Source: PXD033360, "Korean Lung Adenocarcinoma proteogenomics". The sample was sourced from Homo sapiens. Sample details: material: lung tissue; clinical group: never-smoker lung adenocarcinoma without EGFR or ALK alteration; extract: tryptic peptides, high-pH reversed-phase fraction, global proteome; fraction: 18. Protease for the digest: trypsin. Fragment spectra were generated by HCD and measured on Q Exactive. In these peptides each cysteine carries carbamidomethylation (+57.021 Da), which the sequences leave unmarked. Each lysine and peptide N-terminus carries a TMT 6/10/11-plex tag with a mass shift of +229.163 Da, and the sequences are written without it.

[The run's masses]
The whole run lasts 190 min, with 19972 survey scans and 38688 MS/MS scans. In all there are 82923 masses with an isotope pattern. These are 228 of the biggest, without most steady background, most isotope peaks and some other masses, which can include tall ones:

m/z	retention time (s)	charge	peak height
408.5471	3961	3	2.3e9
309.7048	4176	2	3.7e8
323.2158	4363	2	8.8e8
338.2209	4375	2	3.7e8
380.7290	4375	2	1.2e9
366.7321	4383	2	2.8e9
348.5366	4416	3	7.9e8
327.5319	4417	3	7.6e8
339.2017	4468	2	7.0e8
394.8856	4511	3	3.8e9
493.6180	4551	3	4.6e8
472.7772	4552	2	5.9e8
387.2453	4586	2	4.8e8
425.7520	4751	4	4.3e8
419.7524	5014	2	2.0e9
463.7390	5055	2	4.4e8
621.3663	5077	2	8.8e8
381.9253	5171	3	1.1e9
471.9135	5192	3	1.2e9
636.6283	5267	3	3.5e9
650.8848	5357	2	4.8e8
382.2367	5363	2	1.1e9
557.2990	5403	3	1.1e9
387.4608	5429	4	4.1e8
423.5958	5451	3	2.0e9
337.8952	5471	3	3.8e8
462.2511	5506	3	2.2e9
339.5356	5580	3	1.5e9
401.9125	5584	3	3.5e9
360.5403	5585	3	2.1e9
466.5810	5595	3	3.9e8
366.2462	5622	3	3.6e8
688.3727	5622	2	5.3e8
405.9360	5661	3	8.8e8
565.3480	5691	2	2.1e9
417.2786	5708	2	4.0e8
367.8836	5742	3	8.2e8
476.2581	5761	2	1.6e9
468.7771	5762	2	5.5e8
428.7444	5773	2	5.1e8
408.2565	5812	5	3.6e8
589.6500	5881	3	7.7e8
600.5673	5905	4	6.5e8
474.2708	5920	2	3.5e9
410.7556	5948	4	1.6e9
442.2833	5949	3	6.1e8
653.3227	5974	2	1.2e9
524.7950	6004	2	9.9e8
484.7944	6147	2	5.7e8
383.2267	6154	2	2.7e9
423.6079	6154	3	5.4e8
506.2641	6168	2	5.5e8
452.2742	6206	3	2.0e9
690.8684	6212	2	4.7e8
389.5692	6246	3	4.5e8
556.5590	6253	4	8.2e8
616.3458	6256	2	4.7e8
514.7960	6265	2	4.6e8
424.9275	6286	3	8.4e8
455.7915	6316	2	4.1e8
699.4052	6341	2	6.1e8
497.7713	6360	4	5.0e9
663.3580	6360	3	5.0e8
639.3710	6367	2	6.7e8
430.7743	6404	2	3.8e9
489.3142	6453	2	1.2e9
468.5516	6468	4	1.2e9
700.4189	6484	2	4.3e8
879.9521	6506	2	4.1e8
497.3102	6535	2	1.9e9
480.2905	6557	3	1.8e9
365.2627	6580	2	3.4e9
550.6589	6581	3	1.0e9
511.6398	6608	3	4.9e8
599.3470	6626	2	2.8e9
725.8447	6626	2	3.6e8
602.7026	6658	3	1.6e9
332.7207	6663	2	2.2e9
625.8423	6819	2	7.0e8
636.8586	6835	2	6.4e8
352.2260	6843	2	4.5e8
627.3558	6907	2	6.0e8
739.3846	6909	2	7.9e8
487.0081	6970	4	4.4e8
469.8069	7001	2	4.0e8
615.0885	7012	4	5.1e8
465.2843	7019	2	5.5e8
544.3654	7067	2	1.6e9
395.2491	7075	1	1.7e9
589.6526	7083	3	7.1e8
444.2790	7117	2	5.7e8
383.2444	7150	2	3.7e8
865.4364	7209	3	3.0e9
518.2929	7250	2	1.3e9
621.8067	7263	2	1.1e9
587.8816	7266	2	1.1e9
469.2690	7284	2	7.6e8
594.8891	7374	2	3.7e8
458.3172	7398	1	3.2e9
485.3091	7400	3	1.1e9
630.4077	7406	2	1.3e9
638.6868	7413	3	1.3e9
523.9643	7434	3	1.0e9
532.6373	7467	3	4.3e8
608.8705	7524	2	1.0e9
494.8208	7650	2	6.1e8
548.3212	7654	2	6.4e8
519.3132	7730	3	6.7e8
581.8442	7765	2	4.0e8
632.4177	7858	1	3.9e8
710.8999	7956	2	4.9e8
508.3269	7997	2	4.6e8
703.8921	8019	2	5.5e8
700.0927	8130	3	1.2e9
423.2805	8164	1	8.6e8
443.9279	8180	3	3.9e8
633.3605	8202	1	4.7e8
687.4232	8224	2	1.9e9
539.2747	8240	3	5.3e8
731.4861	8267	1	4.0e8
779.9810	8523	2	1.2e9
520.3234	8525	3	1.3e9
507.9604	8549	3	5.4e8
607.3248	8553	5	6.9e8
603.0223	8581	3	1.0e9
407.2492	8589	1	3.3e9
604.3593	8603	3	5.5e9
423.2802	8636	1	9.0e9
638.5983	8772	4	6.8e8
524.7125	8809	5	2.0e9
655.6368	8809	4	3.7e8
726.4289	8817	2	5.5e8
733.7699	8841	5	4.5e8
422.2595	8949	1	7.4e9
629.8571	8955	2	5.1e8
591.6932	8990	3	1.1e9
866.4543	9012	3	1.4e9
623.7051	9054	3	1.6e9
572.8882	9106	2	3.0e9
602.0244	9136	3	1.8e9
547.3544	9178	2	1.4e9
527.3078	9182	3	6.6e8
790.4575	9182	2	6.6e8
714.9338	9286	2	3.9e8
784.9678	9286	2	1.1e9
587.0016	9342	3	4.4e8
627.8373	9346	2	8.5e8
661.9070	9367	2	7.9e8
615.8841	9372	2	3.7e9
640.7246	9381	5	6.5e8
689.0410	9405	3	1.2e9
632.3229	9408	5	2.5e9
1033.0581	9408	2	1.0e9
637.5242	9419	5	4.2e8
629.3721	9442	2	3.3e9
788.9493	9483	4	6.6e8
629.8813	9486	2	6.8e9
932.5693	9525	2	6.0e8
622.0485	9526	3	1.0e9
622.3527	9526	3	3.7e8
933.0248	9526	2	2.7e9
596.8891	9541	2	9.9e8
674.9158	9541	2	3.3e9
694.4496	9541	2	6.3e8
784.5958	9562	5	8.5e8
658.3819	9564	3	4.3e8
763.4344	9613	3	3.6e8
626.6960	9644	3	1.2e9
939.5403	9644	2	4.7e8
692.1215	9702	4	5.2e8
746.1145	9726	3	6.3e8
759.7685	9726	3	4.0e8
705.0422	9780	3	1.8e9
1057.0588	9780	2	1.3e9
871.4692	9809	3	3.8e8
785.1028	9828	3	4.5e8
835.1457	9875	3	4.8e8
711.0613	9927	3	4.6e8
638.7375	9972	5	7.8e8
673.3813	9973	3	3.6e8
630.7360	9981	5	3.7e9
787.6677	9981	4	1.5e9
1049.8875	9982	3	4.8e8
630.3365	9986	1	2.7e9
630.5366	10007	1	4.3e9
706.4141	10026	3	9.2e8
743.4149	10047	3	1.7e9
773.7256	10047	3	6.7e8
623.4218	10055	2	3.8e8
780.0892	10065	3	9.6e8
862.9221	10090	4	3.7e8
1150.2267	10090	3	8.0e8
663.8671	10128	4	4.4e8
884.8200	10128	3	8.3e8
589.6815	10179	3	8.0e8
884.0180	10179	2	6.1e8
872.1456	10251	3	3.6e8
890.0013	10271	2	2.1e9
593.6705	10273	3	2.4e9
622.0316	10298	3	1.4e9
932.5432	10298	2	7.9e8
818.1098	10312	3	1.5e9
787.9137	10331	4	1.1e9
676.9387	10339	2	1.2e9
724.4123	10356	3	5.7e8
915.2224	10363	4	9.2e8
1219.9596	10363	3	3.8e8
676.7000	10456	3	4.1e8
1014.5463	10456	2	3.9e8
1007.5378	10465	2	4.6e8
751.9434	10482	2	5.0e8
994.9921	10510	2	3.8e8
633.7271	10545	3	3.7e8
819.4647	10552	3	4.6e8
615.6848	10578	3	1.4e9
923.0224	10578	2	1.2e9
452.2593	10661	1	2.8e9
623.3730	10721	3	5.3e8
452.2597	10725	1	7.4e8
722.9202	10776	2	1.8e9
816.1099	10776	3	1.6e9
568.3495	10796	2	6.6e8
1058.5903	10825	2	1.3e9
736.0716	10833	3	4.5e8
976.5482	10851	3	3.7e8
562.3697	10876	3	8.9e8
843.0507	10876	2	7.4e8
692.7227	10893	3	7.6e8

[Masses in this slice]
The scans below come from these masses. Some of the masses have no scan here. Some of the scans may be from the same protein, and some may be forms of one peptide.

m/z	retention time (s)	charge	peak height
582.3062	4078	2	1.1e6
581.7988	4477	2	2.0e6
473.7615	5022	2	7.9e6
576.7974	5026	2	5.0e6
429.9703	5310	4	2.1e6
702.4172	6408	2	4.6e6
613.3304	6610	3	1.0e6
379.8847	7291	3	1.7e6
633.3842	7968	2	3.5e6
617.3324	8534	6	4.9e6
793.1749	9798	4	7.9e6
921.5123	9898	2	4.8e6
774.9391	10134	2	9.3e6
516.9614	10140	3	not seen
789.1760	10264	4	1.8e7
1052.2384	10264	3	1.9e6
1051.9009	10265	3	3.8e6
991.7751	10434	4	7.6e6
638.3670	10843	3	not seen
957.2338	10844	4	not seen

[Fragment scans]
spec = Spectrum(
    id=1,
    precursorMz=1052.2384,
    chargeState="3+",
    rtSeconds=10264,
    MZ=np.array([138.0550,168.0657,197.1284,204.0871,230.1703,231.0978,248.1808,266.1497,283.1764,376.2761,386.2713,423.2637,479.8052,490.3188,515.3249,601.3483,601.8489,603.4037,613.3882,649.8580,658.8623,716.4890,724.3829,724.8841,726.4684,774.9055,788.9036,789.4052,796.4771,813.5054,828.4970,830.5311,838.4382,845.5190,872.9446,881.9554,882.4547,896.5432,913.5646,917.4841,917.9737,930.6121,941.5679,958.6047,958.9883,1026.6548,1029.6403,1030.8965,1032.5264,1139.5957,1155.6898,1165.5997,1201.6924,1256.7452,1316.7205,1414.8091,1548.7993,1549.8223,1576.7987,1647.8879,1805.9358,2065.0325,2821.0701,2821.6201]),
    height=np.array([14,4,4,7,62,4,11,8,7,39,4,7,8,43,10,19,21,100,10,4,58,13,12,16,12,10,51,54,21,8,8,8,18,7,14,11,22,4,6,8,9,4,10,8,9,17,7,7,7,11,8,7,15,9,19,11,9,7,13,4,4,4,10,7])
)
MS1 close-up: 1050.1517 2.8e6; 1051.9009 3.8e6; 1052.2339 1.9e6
Likeliest peptide: RLFAQLAGDDMEVSATELM(+15.99)NILNK picked at isotope +1 90%
Protein: Calpain small subunit 1 (CAPNS1, P04632)
Identified fragments: {"y3": 603.4037, "tag ion": 230.1703, "b10++": 658.8623, "b12++ iso1": 789.4052, "b12++": 788.9036, "y2": 490.3188, "y1": 376.2761, "b14++ iso1": 882.4547, "b9++ iso1": 601.8489, "b9++": 601.3483, "b10": 1316.7205, "b13++": 838.4382, "y7-CH4SO": 1026.6548, "b11++ iso1": 724.8841, "b9": 1201.6924, "b14-H2O++": 872.9446, "b12": 1576.7987, "y4": 716.4890, "b11++": 724.3829, "y11-CH4SO": 1414.8091, "b14++": 881.9554, "b7++": 515.3249, "b16-H2O++": 958.9883, "y9-CH4SO": 1256.7452, "a12": 1548.7993, "y5-NH3": 813.5054, "y5": 830.5311, "b5-NH3": 828.4970, "b6": 958.6047, "y8-CH4SO": 1155.6898, "b6++": 479.8052, "b7": 1029.6403, "b5": 845.5190, "b5++": 423.2637, "b17++": 1032.5264, "y6-CH4SO": 913.5646, "b10-H2O++": 649.8580, "b1": 386.2713, "int. TE": 231.0978, "a6": 930.6121}

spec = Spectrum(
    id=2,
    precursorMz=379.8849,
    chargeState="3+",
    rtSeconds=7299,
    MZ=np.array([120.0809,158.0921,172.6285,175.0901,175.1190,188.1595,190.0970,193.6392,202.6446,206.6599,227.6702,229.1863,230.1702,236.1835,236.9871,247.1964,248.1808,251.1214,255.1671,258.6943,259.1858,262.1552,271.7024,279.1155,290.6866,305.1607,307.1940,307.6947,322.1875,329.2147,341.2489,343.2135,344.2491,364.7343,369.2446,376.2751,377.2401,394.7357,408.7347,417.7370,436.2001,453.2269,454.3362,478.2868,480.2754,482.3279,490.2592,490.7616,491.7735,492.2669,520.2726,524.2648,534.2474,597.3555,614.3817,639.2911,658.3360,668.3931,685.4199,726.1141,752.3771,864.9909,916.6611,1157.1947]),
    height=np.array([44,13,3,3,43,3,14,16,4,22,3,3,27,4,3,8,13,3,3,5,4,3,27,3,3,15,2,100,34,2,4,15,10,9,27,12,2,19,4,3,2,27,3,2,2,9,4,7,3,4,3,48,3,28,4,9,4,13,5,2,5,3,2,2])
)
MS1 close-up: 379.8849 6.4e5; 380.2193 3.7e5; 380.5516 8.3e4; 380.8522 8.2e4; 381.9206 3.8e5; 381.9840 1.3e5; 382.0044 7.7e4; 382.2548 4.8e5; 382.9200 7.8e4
Likeliest peptide: RLDAMFR 99%
Protein: Calpain small subunit 1 (CAPNS1, P04632) (or a close relative)
Identified fragments: {"b3++": 307.6947, "y4": 524.2648, "imm F": 120.0809, "y1": 175.1190, "y2": 322.1875, "b3-NH3": 597.3555, "tag ion": 230.1702, "y3": 453.2269, "b1++": 193.6392, "b4++": 343.2135, "y2-NH3": 305.1607, "b4-NH3": 668.3931, "y1-NH3": 158.0921, "y5": 639.2911, "b2-NH3": 482.3279, "y6": 752.3771, "b4": 685.4199, "b3": 614.3817, "b5++": 408.7347, "int. MF-CO": 251.1214, "int. MF": 279.1155, "y3-NH3": 436.2001}

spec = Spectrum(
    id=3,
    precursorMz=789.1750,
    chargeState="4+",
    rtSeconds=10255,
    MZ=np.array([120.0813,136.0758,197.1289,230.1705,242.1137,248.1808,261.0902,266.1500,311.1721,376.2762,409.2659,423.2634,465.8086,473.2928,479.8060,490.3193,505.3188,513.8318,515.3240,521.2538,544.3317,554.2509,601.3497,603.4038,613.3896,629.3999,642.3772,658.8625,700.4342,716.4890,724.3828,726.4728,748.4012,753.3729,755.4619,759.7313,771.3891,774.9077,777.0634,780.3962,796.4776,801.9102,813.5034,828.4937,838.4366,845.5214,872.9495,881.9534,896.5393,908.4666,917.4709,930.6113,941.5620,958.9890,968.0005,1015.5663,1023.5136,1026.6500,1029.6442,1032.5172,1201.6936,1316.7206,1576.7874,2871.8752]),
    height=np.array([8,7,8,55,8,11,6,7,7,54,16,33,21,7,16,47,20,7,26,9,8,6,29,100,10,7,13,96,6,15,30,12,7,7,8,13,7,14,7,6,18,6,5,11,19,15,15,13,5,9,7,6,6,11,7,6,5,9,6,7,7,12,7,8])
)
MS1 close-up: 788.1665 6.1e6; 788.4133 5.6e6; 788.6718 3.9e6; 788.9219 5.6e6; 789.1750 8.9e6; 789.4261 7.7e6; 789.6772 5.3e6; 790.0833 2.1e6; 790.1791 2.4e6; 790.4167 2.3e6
Likeliest peptide: RLFAQLAGDDMEVSATELM(+15.99)NILNK 99%
Protein: Calpain small subunit 1 (CAPNS1, P04632)
Identified fragments: {"y3": 603.4038, "b10++": 658.8625, "tag ion": 230.1705, "y1": 376.2762, "y2": 490.3193, "b5++": 423.2634, "b11++": 724.3828, "b9++": 601.3497, "b7++": 515.3240, "b13++": 838.4366, "b6++": 479.8060, "b14-H2O++": 872.9495, "b5": 845.5214, "y4": 716.4890, "b14++": 881.9534, "b10": 1316.7206, "b16-H2O++": 958.9890, "b5-NH3": 828.4937, "b15-H2O++": 908.4666, "y7-CH4SO": 1026.6500, "imm F": 120.0813, "b12": 1576.7874, "b16++": 968.0005, "b17++": 1032.5172, "b3-NH3": 629.3999, "y2-NH3": 473.2928, "b9": 1201.6936, "b15++": 917.4709, "int. ME": 261.0902, "b4-NH3": 700.4342, "b7": 1029.6442, "b12-NH3++": 780.3962, "b17-H2O++": 1023.5136, "y5-NH3": 813.5034}

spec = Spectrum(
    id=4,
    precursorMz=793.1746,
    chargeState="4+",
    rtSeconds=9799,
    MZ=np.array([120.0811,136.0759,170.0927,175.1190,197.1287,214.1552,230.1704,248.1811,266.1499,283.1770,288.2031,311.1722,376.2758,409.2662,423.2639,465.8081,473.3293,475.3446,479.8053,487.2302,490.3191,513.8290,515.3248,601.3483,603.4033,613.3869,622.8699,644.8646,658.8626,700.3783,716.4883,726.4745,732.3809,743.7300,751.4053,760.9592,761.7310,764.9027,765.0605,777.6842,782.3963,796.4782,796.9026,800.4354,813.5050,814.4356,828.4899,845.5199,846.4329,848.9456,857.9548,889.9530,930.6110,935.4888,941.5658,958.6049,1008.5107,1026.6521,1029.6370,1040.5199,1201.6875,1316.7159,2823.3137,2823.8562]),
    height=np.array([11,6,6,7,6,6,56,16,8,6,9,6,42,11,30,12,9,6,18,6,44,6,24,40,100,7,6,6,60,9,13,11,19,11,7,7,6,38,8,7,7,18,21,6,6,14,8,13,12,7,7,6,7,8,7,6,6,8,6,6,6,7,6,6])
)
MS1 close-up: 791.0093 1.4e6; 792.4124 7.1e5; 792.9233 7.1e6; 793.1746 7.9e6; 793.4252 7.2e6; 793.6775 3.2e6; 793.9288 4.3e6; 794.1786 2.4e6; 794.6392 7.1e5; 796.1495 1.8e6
Relative to scan 3, the neutral mass is about 16.00 Da heavier. The peaks in common include scan 3's b9, b9++, b10, b10++, y1, y2, y3 and y4. Shifted by that mass, divided by the ion's charge: scan 3's b11++ to 732.3809, b13++ to 846.4329, b14++ to 889.9530, b17++ to 1040.5199.
Likeliest peptide: RLFAQLAGDDM(+15.99)EVSATELM(+15.99)NILNK 99%
Protein: Calpain small subunit 1 (CAPNS1, P04632)
Identified fragments: {"y3": 603.4033, "b10++": 658.8626, "tag ion": 230.1704, "y2": 490.3191, "y1": 376.2758, "b9++": 601.3483, "b5++": 423.2639, "b7++": 515.3248, "b12++": 796.9026, "b11++": 732.3809, "b6++": 479.8053, "b5": 845.5199, "y4": 716.4883, "b13++": 846.4329, "imm F": 120.0811, "b5-NH3": 828.4899, "y7-CH4SO": 1026.6521, "b10": 1316.7159, "a6": 930.6110, "b14++": 889.9530, "b7": 1029.6370, "y5-NH3": 813.5050, "b6": 958.6049, "b9": 1201.6875, "b17++": 1040.5199}

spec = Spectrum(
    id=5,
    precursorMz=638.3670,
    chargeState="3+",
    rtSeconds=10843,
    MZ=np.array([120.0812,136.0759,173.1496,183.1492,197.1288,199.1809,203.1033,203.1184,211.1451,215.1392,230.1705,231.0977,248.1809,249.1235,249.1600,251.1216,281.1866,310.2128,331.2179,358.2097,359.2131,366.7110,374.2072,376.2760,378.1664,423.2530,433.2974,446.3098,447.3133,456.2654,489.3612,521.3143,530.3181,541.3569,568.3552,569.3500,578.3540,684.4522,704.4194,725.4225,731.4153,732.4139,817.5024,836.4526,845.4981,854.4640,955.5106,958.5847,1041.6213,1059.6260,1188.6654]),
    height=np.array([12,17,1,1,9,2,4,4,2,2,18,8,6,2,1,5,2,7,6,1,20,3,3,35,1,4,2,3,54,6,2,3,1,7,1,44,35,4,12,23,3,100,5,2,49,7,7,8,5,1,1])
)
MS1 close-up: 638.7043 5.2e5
Likeliest peptide: EPIYIITEFMAK 99%
Protein: Tyrosine-protein kinase HCK (HCK, P08631)
Identified fragments: {"b4": 732.4139, "y2": 447.3133, "b5": 845.4981, "b3": 569.3500, "y1": 376.2760, "y3": 578.3540, "y4": 725.4225, "b1": 359.2131, "tag ion": 230.1705, "imm Y": 136.0759, "imm F": 120.0812, "a4": 704.4194, "int. IT-H2O": 197.1288, "int. TE": 231.0977, "b6": 958.5847, "y6": 955.5106, "a3": 541.3569, "y5": 854.4640, "a1": 331.2179, "b2": 456.2654, "a5": 817.5024, "b7-H2O": 1041.6213, "int. TE-CO": 203.1033, "int. PIY": 374.2072, "y5-H2O": 836.4526, "int. IT": 215.1392, "int. PI": 211.1451, "int. PI-CO": 183.1492, "b7": 1059.6260, "int. TEF": 378.1664, "b8": 1188.6654}

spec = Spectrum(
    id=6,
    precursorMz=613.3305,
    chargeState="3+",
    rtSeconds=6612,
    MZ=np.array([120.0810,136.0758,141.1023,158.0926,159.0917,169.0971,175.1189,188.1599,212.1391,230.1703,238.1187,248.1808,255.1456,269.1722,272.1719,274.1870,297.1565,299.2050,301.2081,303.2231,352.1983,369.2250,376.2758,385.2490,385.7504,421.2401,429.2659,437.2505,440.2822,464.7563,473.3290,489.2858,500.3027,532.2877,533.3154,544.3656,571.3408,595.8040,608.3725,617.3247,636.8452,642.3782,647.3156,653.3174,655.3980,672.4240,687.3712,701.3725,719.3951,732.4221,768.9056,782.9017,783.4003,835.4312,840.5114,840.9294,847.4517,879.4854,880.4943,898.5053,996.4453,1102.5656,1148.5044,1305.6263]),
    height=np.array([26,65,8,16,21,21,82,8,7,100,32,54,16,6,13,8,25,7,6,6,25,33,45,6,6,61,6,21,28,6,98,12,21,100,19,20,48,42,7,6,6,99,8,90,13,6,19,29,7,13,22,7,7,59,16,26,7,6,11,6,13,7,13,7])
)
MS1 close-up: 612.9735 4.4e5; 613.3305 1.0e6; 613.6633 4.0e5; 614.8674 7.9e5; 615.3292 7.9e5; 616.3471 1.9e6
Likeliest peptide: TTTWQRPTAEYVR 99%
Protein: NEDD4-like E3 ubiquitin-protein ligase WWP2 (WWP2, O00308)
Identified fragments: {"tag ion": 230.1703, "y1": 175.1189, "imm Y": 136.0758, "y7": 835.4312, "b10++": 701.3725, "imm W": 159.0917, "y3": 437.2505, "b3": 533.3154, "y1-NH3": 158.0926, "y2": 274.1870, "y9-NH3": 1102.5656, "b4": 719.3951, "b5": 847.4517, "b11++ iso1": 783.4003, "b11++": 782.9017, "b9++": 636.8452, "a1": 303.2231}

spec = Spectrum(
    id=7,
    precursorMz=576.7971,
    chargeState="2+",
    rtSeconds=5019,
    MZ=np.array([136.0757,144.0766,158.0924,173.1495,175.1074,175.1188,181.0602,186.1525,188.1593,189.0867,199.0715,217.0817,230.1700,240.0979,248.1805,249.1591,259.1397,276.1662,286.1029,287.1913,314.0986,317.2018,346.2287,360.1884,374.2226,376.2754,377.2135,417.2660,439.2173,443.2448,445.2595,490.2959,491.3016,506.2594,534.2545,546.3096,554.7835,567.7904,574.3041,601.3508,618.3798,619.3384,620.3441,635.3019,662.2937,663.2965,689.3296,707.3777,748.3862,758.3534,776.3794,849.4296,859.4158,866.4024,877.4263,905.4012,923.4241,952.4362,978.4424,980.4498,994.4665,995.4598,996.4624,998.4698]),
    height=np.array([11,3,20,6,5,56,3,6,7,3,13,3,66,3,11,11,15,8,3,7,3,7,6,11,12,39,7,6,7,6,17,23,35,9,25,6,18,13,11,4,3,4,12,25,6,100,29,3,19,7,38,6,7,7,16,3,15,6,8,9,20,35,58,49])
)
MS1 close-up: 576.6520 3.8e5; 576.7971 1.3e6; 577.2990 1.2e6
Likeliest peptide: GSCEITTR 99%
Protein: Inactive rhomboid protein 2 (RHBDF2, Q6PJF5)
Identified fragments: {"b4": 663.2965, "tag ion": 230.1700, "y1": 175.1188, "b5": 776.3794, "b3": 534.2545, "a4": 635.3019, "y4": 490.2959, "y1-NH3": 158.0924, "a5": 748.3862, "b6": 877.4263, "y2-NH3": 259.1397, "prec-H2O++": 567.7904, "b2": 374.2226, "y3-NH3": 360.1884, "a3": 506.2594, "y2": 276.1662, "b6-H2O": 859.4158, "y7": 866.4024, "b1": 287.1913, "y3": 377.2135, "a2": 346.2287, "a6": 849.4296, "y5": 619.3384}

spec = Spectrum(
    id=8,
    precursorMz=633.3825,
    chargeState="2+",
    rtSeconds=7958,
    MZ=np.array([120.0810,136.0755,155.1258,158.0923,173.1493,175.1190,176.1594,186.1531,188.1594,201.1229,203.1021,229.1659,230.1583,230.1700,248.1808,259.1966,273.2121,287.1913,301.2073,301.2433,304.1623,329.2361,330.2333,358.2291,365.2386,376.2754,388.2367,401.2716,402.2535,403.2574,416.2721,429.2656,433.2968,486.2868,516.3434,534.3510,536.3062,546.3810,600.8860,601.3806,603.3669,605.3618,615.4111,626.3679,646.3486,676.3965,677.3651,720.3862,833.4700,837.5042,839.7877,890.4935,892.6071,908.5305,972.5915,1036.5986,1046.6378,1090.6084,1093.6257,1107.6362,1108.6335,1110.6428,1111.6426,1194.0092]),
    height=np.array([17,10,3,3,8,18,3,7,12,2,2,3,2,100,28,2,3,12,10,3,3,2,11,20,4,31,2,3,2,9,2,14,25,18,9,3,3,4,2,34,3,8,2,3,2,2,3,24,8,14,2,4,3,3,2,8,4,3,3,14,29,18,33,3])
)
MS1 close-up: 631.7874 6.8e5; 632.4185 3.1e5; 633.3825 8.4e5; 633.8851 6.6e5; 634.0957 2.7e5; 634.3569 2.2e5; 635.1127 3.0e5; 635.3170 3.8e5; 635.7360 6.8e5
Likeliest peptide: GAAGFSIGK 99%
Protein: Small ribosomal subunit protein uS5m (MRPS5, P82675)
Identified fragments: {"tag ion": 230.1700, "y1": 376.2754, "y2": 433.2968, "b6": 720.3862, "b2": 358.2291, "b4": 486.2868, "imm F": 120.0810, "y6": 837.5042, "b3": 429.2656, "b1": 287.1913, "a2": 330.2333, "b7": 833.4700, "b8": 890.4935, "y3": 546.3810, "a3": 401.2716, "a1": 259.1966, "y2-NH3": 416.2721}

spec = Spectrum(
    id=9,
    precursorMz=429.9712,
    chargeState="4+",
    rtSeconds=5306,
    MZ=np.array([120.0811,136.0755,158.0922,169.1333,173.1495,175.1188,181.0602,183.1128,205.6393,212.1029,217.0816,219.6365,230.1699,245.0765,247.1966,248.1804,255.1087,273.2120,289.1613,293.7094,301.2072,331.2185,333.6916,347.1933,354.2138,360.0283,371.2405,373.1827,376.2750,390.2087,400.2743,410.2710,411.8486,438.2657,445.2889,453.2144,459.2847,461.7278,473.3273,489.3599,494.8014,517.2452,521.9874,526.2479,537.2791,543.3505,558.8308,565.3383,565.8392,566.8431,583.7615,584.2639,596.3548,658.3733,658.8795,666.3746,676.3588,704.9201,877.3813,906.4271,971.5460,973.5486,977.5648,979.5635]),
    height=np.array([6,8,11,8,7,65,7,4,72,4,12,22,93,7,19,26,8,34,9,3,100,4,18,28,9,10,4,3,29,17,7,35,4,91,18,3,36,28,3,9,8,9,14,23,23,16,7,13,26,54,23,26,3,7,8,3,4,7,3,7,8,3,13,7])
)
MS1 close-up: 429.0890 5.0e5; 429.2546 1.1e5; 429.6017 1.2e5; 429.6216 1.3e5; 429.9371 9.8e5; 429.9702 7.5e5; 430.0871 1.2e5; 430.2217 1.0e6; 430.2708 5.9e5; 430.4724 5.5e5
Likeliest peptide: AHLDEGGDRFTNR 99%
Protein: Integrin alpha-11 (ITGA11, Q9UKX5)
Identified fragments: {"b1": 301.2072, "tag ion": 230.1699, "b2": 438.2657, "y1": 175.1188, "a2": 410.2710, "a1": 273.2120, "y5++": 347.1933, "y8++": 461.7278, "y10++ iso1": 584.2639, "y9++": 526.2479, "y10++": 583.7615, "y4": 537.2791, "b2++": 219.6365, "b4++": 333.6916, "y3": 390.2087, "int. DE-CO": 217.0816, "y1-NH3": 158.0922, "y2": 289.1613, "y9-H2O++": 517.2452, "int. DE": 245.0765, "imm F": 120.0811, "b4": 666.3746, "y8-NH3++": 453.2144, "y3-NH3": 373.1827}

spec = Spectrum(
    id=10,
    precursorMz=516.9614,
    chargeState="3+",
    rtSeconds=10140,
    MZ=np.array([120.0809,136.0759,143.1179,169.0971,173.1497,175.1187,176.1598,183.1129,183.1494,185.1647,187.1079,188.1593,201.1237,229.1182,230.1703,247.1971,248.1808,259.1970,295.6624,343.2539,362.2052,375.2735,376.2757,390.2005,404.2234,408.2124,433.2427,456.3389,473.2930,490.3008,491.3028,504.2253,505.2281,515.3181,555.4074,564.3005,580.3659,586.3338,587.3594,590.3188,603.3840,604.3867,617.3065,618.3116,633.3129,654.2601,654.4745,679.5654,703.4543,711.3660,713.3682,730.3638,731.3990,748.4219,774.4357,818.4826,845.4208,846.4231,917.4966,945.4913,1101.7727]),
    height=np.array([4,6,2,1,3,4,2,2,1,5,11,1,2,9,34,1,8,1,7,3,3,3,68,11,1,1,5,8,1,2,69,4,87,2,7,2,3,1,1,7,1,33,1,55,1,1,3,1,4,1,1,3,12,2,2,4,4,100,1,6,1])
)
Likeliest peptide: CDILDVLDK 99%
Protein: 14-3-3 protein epsilon (YWHAE, P62258)
Identified fragments: {"b5": 846.4231, "b2": 505.2281, "y2": 491.3028, "y1": 376.2757, "b3": 618.3116, "tag ion": 230.1703, "y3": 604.3867, "b4": 731.3990, "b1": 390.2005, "int. DI": 229.1182, "a3": 590.3188, "b6": 945.4913, "y5": 818.4826, "y4": 703.4543, "a1": 362.2052, "int. DI-CO": 201.1237, "y3-NH3": 587.3594, "y2-H2O": 473.2930, "a6": 917.4966}

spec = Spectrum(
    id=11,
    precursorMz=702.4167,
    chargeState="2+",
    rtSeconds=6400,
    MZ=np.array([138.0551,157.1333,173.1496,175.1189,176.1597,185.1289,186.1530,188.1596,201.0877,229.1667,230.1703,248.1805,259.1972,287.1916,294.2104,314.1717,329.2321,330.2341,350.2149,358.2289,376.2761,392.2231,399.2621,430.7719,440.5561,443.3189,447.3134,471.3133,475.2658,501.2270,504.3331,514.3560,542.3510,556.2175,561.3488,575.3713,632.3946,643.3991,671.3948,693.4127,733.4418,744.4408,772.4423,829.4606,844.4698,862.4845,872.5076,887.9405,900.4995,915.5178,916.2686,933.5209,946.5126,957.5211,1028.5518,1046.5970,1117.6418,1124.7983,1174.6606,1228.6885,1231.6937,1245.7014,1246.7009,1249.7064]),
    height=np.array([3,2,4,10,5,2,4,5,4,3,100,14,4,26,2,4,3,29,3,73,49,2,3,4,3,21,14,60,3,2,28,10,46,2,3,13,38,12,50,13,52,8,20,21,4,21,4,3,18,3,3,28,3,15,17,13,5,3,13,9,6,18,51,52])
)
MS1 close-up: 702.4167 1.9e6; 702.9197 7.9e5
Likeliest peptide: GALAETGAGAK 99%
Protein: Small ribosomal subunit protein uS5m (MRPS5, P82675)
Identified fragments: {"tag ion": 230.1703, "b2": 358.2289, "b3": 471.3133, "y6": 733.4418, "b5": 671.3948, "y1": 376.2761, "b4": 542.3510, "y5": 632.3946, "a2": 330.2341, "y8": 933.5209, "y3": 504.3331, "b1": 287.1916, "a3": 443.3189, "y7": 862.4845, "b7": 829.4606, "b6": 772.4423, "b8": 900.4995, "b10": 1028.5518, "b9": 957.5211, "y2": 447.3134, "y9": 1046.5970, "prec-H2O++": 693.4127, "y4": 575.3713, "a5": 643.3991, "a4": 514.3560, "a6": 744.4408, "y10": 1117.6418, "int. AE": 201.0877, "int. LAE": 314.1717, "a1": 259.1972, "y7-H2O": 844.4698, "a8": 872.5076, "y8-H2O": 915.5178, "int. AL-CO": 157.1333, "int. AL": 185.1289}

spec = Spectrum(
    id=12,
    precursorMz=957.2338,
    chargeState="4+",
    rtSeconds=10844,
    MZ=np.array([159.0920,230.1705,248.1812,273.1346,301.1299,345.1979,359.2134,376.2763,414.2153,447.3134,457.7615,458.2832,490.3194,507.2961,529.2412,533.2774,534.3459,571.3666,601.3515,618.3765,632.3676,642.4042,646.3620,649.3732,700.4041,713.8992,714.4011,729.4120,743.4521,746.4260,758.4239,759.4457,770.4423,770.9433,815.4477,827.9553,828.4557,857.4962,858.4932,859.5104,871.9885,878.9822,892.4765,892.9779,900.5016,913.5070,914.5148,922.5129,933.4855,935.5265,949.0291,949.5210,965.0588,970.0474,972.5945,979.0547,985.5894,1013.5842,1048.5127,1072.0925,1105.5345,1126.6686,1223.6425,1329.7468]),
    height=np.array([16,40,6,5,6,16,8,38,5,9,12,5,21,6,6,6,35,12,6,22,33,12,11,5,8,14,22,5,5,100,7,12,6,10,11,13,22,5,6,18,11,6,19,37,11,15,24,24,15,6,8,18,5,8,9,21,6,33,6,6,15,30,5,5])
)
Likeliest peptide: DSTLIMQLLRDNLTLWTSDM(+15.99)QGDGEEQNK 99%
Protein: 14-3-3 protein epsilon (YWHAE, P62258)
Identified fragments: {"tag ion": 230.1705, "y1": 376.2763, "b14++": 922.5129, "y3": 618.3765, "b15++": 979.0547, "y2": 490.3194, "imm W": 159.0920, "b1": 345.1979, "y8": 1105.5345, "y6": 933.4855, "b14-H2O++": 913.5070, "b5": 759.4457, "b4": 646.3620, "b13++": 871.9885, "b12++": 815.4477, "b15-H2O++": 970.0474, "b11++": 758.4239, "y3-NH3": 601.3515, "b3": 533.2774, "y7": 1048.5127, "b16++": 1072.0925, "y4-H2O": 729.4120, "b2-H2O": 414.2153, "b19++": 1223.6425}

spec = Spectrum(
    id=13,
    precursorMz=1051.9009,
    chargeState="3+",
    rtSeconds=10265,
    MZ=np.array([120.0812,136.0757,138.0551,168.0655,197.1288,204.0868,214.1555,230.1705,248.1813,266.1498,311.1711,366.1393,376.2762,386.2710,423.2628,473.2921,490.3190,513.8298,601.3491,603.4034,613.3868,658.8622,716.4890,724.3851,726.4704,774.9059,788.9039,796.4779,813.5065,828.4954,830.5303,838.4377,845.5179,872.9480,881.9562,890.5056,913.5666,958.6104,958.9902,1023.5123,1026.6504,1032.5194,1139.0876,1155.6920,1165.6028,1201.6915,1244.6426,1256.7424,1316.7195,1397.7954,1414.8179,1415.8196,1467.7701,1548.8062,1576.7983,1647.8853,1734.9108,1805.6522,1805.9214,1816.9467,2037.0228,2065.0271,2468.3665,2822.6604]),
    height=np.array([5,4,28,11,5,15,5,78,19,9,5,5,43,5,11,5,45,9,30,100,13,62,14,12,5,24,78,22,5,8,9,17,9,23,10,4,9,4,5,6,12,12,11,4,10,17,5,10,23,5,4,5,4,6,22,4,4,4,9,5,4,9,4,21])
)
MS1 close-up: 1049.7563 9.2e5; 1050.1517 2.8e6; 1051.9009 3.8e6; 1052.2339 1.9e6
The same neutral mass as scan 3, in a different charge state and at about the same time. Shared peaks include that scan's b12, b13++, b14++, b17++, y1, y2, y3 and y4.
Likeliest peptide: RLFAQLAGDDMEVSATELM(+15.99)NILNK 90%
Protein: Calpain small subunit 1 (CAPNS1, P04632)
Identified fragments: {"y3": 603.4034, "b12++": 788.9039, "tag ion": 230.1705, "b10++": 658.8622, "y2": 490.3190, "y1": 376.2762, "b9++": 601.3491, "b14-H2O++": 872.9480, "b10": 1316.7195, "b12": 1576.7983, "b13++": 838.4377, "b9": 1201.6915, "y4": 716.4890, "b17++": 1032.5194, "y7-CH4SO": 1026.6504, "b11++": 724.3851, "b5++": 423.2628, "b14++": 881.9562, "y9-CH4SO": 1256.7424, "y5": 830.5303, "b5": 845.5179, "y6-CH4SO": 913.5666, "b5-NH3": 828.4954, "a12": 1548.8062, "b17-H2O++": 1023.5123, "y5-NH3": 813.5065, "b1": 386.2710, "y2-NH3": 473.2921, "imm F": 120.0812, "y11-CH4SO iso1": 1415.8196, "b16-H2O++": 958.9902, "y8-CH4SO": 1155.6920, "y11-CH4SO": 1414.8179, "b6": 958.6104}

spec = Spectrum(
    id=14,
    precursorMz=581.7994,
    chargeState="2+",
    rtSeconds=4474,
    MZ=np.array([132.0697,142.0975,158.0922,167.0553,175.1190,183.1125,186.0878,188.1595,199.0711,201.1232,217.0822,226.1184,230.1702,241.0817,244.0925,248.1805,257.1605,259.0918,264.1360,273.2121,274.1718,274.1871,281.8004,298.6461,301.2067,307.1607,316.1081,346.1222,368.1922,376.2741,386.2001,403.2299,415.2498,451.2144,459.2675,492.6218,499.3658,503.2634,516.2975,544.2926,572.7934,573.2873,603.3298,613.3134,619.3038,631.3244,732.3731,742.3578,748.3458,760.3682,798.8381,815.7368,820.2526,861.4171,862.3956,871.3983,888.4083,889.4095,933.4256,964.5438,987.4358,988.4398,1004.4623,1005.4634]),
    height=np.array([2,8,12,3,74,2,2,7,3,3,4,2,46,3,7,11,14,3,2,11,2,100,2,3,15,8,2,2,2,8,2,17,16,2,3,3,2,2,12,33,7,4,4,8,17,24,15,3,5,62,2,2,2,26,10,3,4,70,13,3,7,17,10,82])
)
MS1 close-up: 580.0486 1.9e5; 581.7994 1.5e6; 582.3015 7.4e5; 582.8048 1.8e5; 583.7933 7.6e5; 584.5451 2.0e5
Likeliest peptide: ANESEEVR 99%
Protein: Calpain small subunit 1 (CAPNS1, P04632)
Identified fragments: {"y2": 274.1871, "y1": 175.1190, "b6": 889.4095, "b5": 760.3682, "tag ion": 230.1702, "b3": 544.2926, "a6": 861.4171, "b4": 631.3244, "y3": 403.2299, "y5": 619.3038, "b2": 415.2498, "a5": 732.3731, "b1": 301.2067, "y2-NH3": 257.1605, "y1-NH3": 158.0922, "a3": 516.2975, "a1": 273.2121, "y7": 862.3956, "b4-H2O": 613.3134, "prec-H2O++": 572.7934, "int. NE": 244.0925, "y6": 748.3458, "a4": 603.3298, "int. ES": 217.0822, "prec-NH3++": 573.2873, "b6-H2O": 871.3983, "int. EE-H2O": 241.0817, "int. ES-H2O": 199.0711, "b5-H2O": 742.3578, "int. EE": 259.0918, "int. ESE": 346.1222, "y3-NH3": 386.2001}

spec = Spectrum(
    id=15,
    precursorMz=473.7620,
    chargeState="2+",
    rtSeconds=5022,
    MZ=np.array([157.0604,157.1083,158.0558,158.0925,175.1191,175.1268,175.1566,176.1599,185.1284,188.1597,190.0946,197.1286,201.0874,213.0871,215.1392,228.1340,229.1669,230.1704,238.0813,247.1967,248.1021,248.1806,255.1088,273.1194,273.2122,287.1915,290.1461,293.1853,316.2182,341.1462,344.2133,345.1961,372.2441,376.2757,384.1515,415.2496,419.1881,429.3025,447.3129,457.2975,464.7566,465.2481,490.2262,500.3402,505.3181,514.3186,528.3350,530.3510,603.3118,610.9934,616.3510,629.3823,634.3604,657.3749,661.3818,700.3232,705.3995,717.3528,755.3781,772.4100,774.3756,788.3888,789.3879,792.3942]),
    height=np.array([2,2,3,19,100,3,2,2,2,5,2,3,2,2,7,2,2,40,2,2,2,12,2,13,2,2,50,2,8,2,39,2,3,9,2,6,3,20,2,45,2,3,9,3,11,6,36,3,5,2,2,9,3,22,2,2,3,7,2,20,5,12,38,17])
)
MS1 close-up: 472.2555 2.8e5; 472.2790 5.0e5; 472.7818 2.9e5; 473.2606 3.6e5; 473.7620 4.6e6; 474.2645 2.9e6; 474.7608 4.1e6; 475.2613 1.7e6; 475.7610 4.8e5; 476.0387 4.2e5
Likeliest peptide: GGALQ(+0.98)DR 99%
Protein: Sorbin and SH3 domain-containing protein 2 (SORBS2, O94875)
Identified fragments: {"y1": 175.1191, "y2": 290.1461, "tag ion": 230.1704, "b2": 344.2133, "b4": 528.3350, "b5": 657.3749, "b6": 772.4100, "y1-NH3": 158.0925, "y2-NH3": 273.1194, "a5": 629.3823, "a2": 316.2182, "b3": 415.2496, "y5": 603.3118, "a4": 500.3402, "prec-NH3++": 465.2481, "y3": 419.1881, "y1-H2O": 157.1083, "b1": 287.1915, "int. AL": 185.1284, "b6-NH3": 755.3781, "prec-H2O++": 464.7566}

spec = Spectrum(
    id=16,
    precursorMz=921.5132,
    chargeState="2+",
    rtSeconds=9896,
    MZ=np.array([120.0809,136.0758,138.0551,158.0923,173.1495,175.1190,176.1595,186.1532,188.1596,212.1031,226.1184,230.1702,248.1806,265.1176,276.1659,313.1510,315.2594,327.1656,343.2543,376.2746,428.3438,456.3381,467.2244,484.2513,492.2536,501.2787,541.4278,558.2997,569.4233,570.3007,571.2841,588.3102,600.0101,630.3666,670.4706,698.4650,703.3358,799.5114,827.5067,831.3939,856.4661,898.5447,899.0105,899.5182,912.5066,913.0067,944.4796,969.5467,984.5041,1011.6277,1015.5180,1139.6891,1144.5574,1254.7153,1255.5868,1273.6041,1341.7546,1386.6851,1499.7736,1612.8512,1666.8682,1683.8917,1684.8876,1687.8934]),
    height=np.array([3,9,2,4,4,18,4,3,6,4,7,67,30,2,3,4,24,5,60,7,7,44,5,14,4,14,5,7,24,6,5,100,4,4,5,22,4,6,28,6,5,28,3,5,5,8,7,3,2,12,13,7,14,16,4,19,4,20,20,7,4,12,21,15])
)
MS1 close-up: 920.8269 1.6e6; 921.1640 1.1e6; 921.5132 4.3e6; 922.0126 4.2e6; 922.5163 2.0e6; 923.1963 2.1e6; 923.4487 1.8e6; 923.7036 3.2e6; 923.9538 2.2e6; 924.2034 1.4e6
Likeliest peptide: LLLEEALQDSPQTR 99%
Protein: DCC-interacting protein 13-beta (APPL2, Q8NEU8)
Identified fragments: {"y5": 588.3102, "tag ion": 230.1702, "b1": 343.2543, "b2": 456.3381, "b5": 827.5067, "b6": 898.5447, "a1": 315.2594, "b3": 569.4233, "b4": 698.4650, "y13": 1499.7736, "y12": 1386.6851, "y11": 1273.6041, "y1": 175.1190, "b9": 1254.7153, "y10": 1144.5574, "y4-NH3": 484.2513, "y4": 501.2787, "y9": 1015.5180, "b7": 1011.6277, "prec-NH3++": 913.0067, "int. PQ": 226.1184, "a2": 428.3438, "b8": 1139.6891, "y8": 944.4796, "y5-H2O": 570.3007, "y7": 831.3939, "a5": 799.5114, "y5-NH3": 571.2841, "a4": 670.4706, "a3": 541.4278, "int. PQT": 327.1656, "prec-H2O++": 912.5066, "y1-NH3": 158.0923, "y6": 703.3358, "b10": 1341.7546, "int. SPQ": 313.1510, "y11-H2O": 1255.5868, "y2": 276.1659}

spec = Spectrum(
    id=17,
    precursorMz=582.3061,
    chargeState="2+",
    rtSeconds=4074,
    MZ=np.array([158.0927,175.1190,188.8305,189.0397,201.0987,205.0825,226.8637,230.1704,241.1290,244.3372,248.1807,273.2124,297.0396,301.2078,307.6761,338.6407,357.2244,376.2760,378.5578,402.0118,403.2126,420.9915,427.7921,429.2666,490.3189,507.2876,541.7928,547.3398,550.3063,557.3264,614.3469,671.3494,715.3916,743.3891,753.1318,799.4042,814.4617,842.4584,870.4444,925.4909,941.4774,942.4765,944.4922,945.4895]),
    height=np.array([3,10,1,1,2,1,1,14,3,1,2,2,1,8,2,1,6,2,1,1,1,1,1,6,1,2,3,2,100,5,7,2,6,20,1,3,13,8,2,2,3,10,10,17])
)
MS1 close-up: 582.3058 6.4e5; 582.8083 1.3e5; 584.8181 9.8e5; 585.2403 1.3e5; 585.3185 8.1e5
Likeliest peptide: AQQGEVM(+15.99)R 99%
Protein: Exportin-5 (XPO5, Q9HAV4)
Identified fragments: {"prec-CH4SO++": 550.3063, "b5": 743.3891, "tag ion": 230.1704, "a6": 814.4617, "y1": 175.1190, "b6": 842.4584, "b1": 301.2078, "b4": 614.3469, "a5": 715.3916, "y3-CH4SO": 357.2244, "b2": 429.2666, "b3": 557.3264, "y1-NH3": 158.0927, "y7-CH4SO": 799.4042, "a1": 273.2124, "b7-CH4SO": 925.4909, "y6-CH4SO": 671.3494, "y3-H2O": 403.2126}

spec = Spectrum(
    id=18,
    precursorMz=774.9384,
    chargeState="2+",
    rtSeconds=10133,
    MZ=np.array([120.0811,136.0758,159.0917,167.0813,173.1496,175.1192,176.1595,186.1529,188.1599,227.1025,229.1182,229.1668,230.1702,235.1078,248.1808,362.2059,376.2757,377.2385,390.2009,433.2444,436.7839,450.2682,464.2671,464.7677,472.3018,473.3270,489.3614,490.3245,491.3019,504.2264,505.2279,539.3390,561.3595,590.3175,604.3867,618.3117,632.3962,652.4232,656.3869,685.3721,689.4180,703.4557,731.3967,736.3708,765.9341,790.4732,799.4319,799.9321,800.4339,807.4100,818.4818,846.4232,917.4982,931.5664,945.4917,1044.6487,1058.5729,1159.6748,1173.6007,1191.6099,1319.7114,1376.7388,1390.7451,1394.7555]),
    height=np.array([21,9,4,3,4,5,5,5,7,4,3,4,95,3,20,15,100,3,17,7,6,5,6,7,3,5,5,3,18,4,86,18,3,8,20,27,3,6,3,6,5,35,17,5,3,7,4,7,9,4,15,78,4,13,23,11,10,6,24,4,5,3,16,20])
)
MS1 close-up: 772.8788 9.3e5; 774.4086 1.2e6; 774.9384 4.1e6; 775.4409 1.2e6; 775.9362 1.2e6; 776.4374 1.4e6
Same neutral mass as scan 10, at another charge and at about the same time. Recurring here: that scan's b4, b5, b6, y1, y2, y3, y4 and y5.
Likeliest peptide: CDILDVLDK 99%
Protein: 14-3-3 protein epsilon (YWHAE, P62258)
Identified fragments: {"y1": 376.2757, "tag ion": 230.1702, "b2": 505.2279, "b5": 846.4232, "y4": 703.4557, "b3": 618.3117, "b8": 1173.6007, "b6": 945.4917, "y3": 604.3867, "y2": 491.3019, "b4": 731.3967, "b1": 390.2009, "a1": 362.2059, "y5": 818.4818, "y6": 931.5664, "y7": 1044.6487, "b7": 1058.5729, "a3": 590.3175, "y8": 1159.6748, "a6": 917.4982, "prec-H2O++": 765.9341, "int. DI": 229.1182}

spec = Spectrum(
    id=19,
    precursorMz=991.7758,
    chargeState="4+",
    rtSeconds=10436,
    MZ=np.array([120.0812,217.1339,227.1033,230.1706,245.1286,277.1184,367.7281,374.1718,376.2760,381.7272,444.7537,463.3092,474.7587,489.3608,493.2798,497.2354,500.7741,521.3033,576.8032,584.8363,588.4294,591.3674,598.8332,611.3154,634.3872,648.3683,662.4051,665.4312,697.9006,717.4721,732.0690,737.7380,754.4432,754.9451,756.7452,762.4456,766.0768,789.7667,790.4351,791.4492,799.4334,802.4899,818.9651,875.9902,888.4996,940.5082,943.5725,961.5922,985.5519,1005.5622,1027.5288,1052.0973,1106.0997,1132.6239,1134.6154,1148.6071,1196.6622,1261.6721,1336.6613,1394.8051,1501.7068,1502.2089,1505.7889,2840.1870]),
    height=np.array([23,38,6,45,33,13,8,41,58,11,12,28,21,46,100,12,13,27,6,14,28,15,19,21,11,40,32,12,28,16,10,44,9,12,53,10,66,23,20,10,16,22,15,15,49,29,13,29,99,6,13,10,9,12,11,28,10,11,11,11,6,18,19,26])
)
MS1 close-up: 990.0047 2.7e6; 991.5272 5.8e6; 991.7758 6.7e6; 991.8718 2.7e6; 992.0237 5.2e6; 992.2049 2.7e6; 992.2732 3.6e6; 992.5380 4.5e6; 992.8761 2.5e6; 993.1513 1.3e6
Likeliest peptide: SAIRDNNPVVVLENELM(+15.99)YGVPFEFPPEAQSK 90%
Protein: Pyruvate dehydrogenase E1 component subunit beta, mitochondrial (PDHB, P11177)
Identified fragments: {"y7++": 493.2798, "y7": 985.5519, "y1": 376.2760, "y6": 888.4996, "tag ion": 230.1706, "int. PFE": 374.1718, "b10++": 648.3683, "int. PF-CO": 217.1339, "int. PF": 245.1286, "y4": 662.4051, "b15++": 940.5082, "y2": 463.3092, "b11++": 697.9006, "imm F": 120.0812, "y11": 1505.7889, "b9++": 598.8332, "b14++": 875.9902, "b13++": 818.9651, "y3": 591.3674, "int. FE": 277.1184, "b7++": 500.7741, "y6++": 444.7537, "y8": 1132.6239, "b12++ iso1": 754.9451, "y9": 1261.6721, "b11": 1394.8051, "b9": 1196.6622, "y5": 791.4492, "b12++": 754.4432, "int. PE": 227.1033}

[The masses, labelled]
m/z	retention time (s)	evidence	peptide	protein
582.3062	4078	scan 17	AQQGEVM(+15.99)R	XPO5
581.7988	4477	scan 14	ANESEEVR	CAPNS1
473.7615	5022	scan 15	GGALQ(+0.98)DR	SORBS2
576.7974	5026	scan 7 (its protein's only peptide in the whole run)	GSCEITTR	RHBDF2 (rests on one peptide)
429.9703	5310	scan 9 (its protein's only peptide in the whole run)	AHLDEGGDRFTNR	ITGA11 (rests on one peptide)
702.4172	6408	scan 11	GALAETGAGAK	MRPS5
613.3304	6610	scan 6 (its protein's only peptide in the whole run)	TTTWQRPTAEYVR	WWP2 (rests on one peptide)
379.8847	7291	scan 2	RLDAMFR	CAPNS1 (or a close relative)
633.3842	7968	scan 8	GAAGFSIGK	MRPS5
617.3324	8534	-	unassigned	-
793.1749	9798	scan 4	RLFAQLAGDDM(+15.99)EVSATELM(+15.99)NILNK	CAPNS1
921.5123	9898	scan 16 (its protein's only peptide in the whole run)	LLLEEALQDSPQTR	APPL2 (rests on one peptide)
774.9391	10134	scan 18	CDILDVLDK	YWHAE
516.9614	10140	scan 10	CDILDVLDK	YWHAE
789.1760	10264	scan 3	RLFAQLAGDDMEVSATELM(+15.99)NILNK	CAPNS1
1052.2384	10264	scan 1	RLFAQLAGDDMEVSATELM(+15.99)NILNK picked at isotope +1	CAPNS1
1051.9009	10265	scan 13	RLFAQLAGDDMEVSATELM(+15.99)NILNK	CAPNS1
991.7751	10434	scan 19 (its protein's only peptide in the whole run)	SAIRDNNPVVVLENELM(+15.99)YGVPFEFPPEAQSK	PDHB (rests on one peptide)
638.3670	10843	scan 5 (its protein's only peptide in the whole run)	EPIYIITEFMAK	HCK (rests on one peptide)
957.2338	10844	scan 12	DSTLIMQLLRDNLTLWTSDM(+15.99)QGDGEEQNK	YWHAE

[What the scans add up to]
- Scans 1, 2, 3, 4, 13 and 14: 3 peptides of Calpain small subunit 1 (CAPNS1, P04632). These scans cover residues 92-99, 103-126 and 235-241 of its 268 residues. 1 of the peptides could also come from a close relative.
- Scans 8 and 11: 2 peptides of Small ribosomal subunit protein uS5m (MRPS5, P82675). These scans cover residues 101-111 and 252-260 of its 430 residues.
- Scans 10, 12 and 18: 2 peptides of 14-3-3 protein epsilon (YWHAE, P62258). These scans cover residues 98-106 and 216-244 of its 255 residues.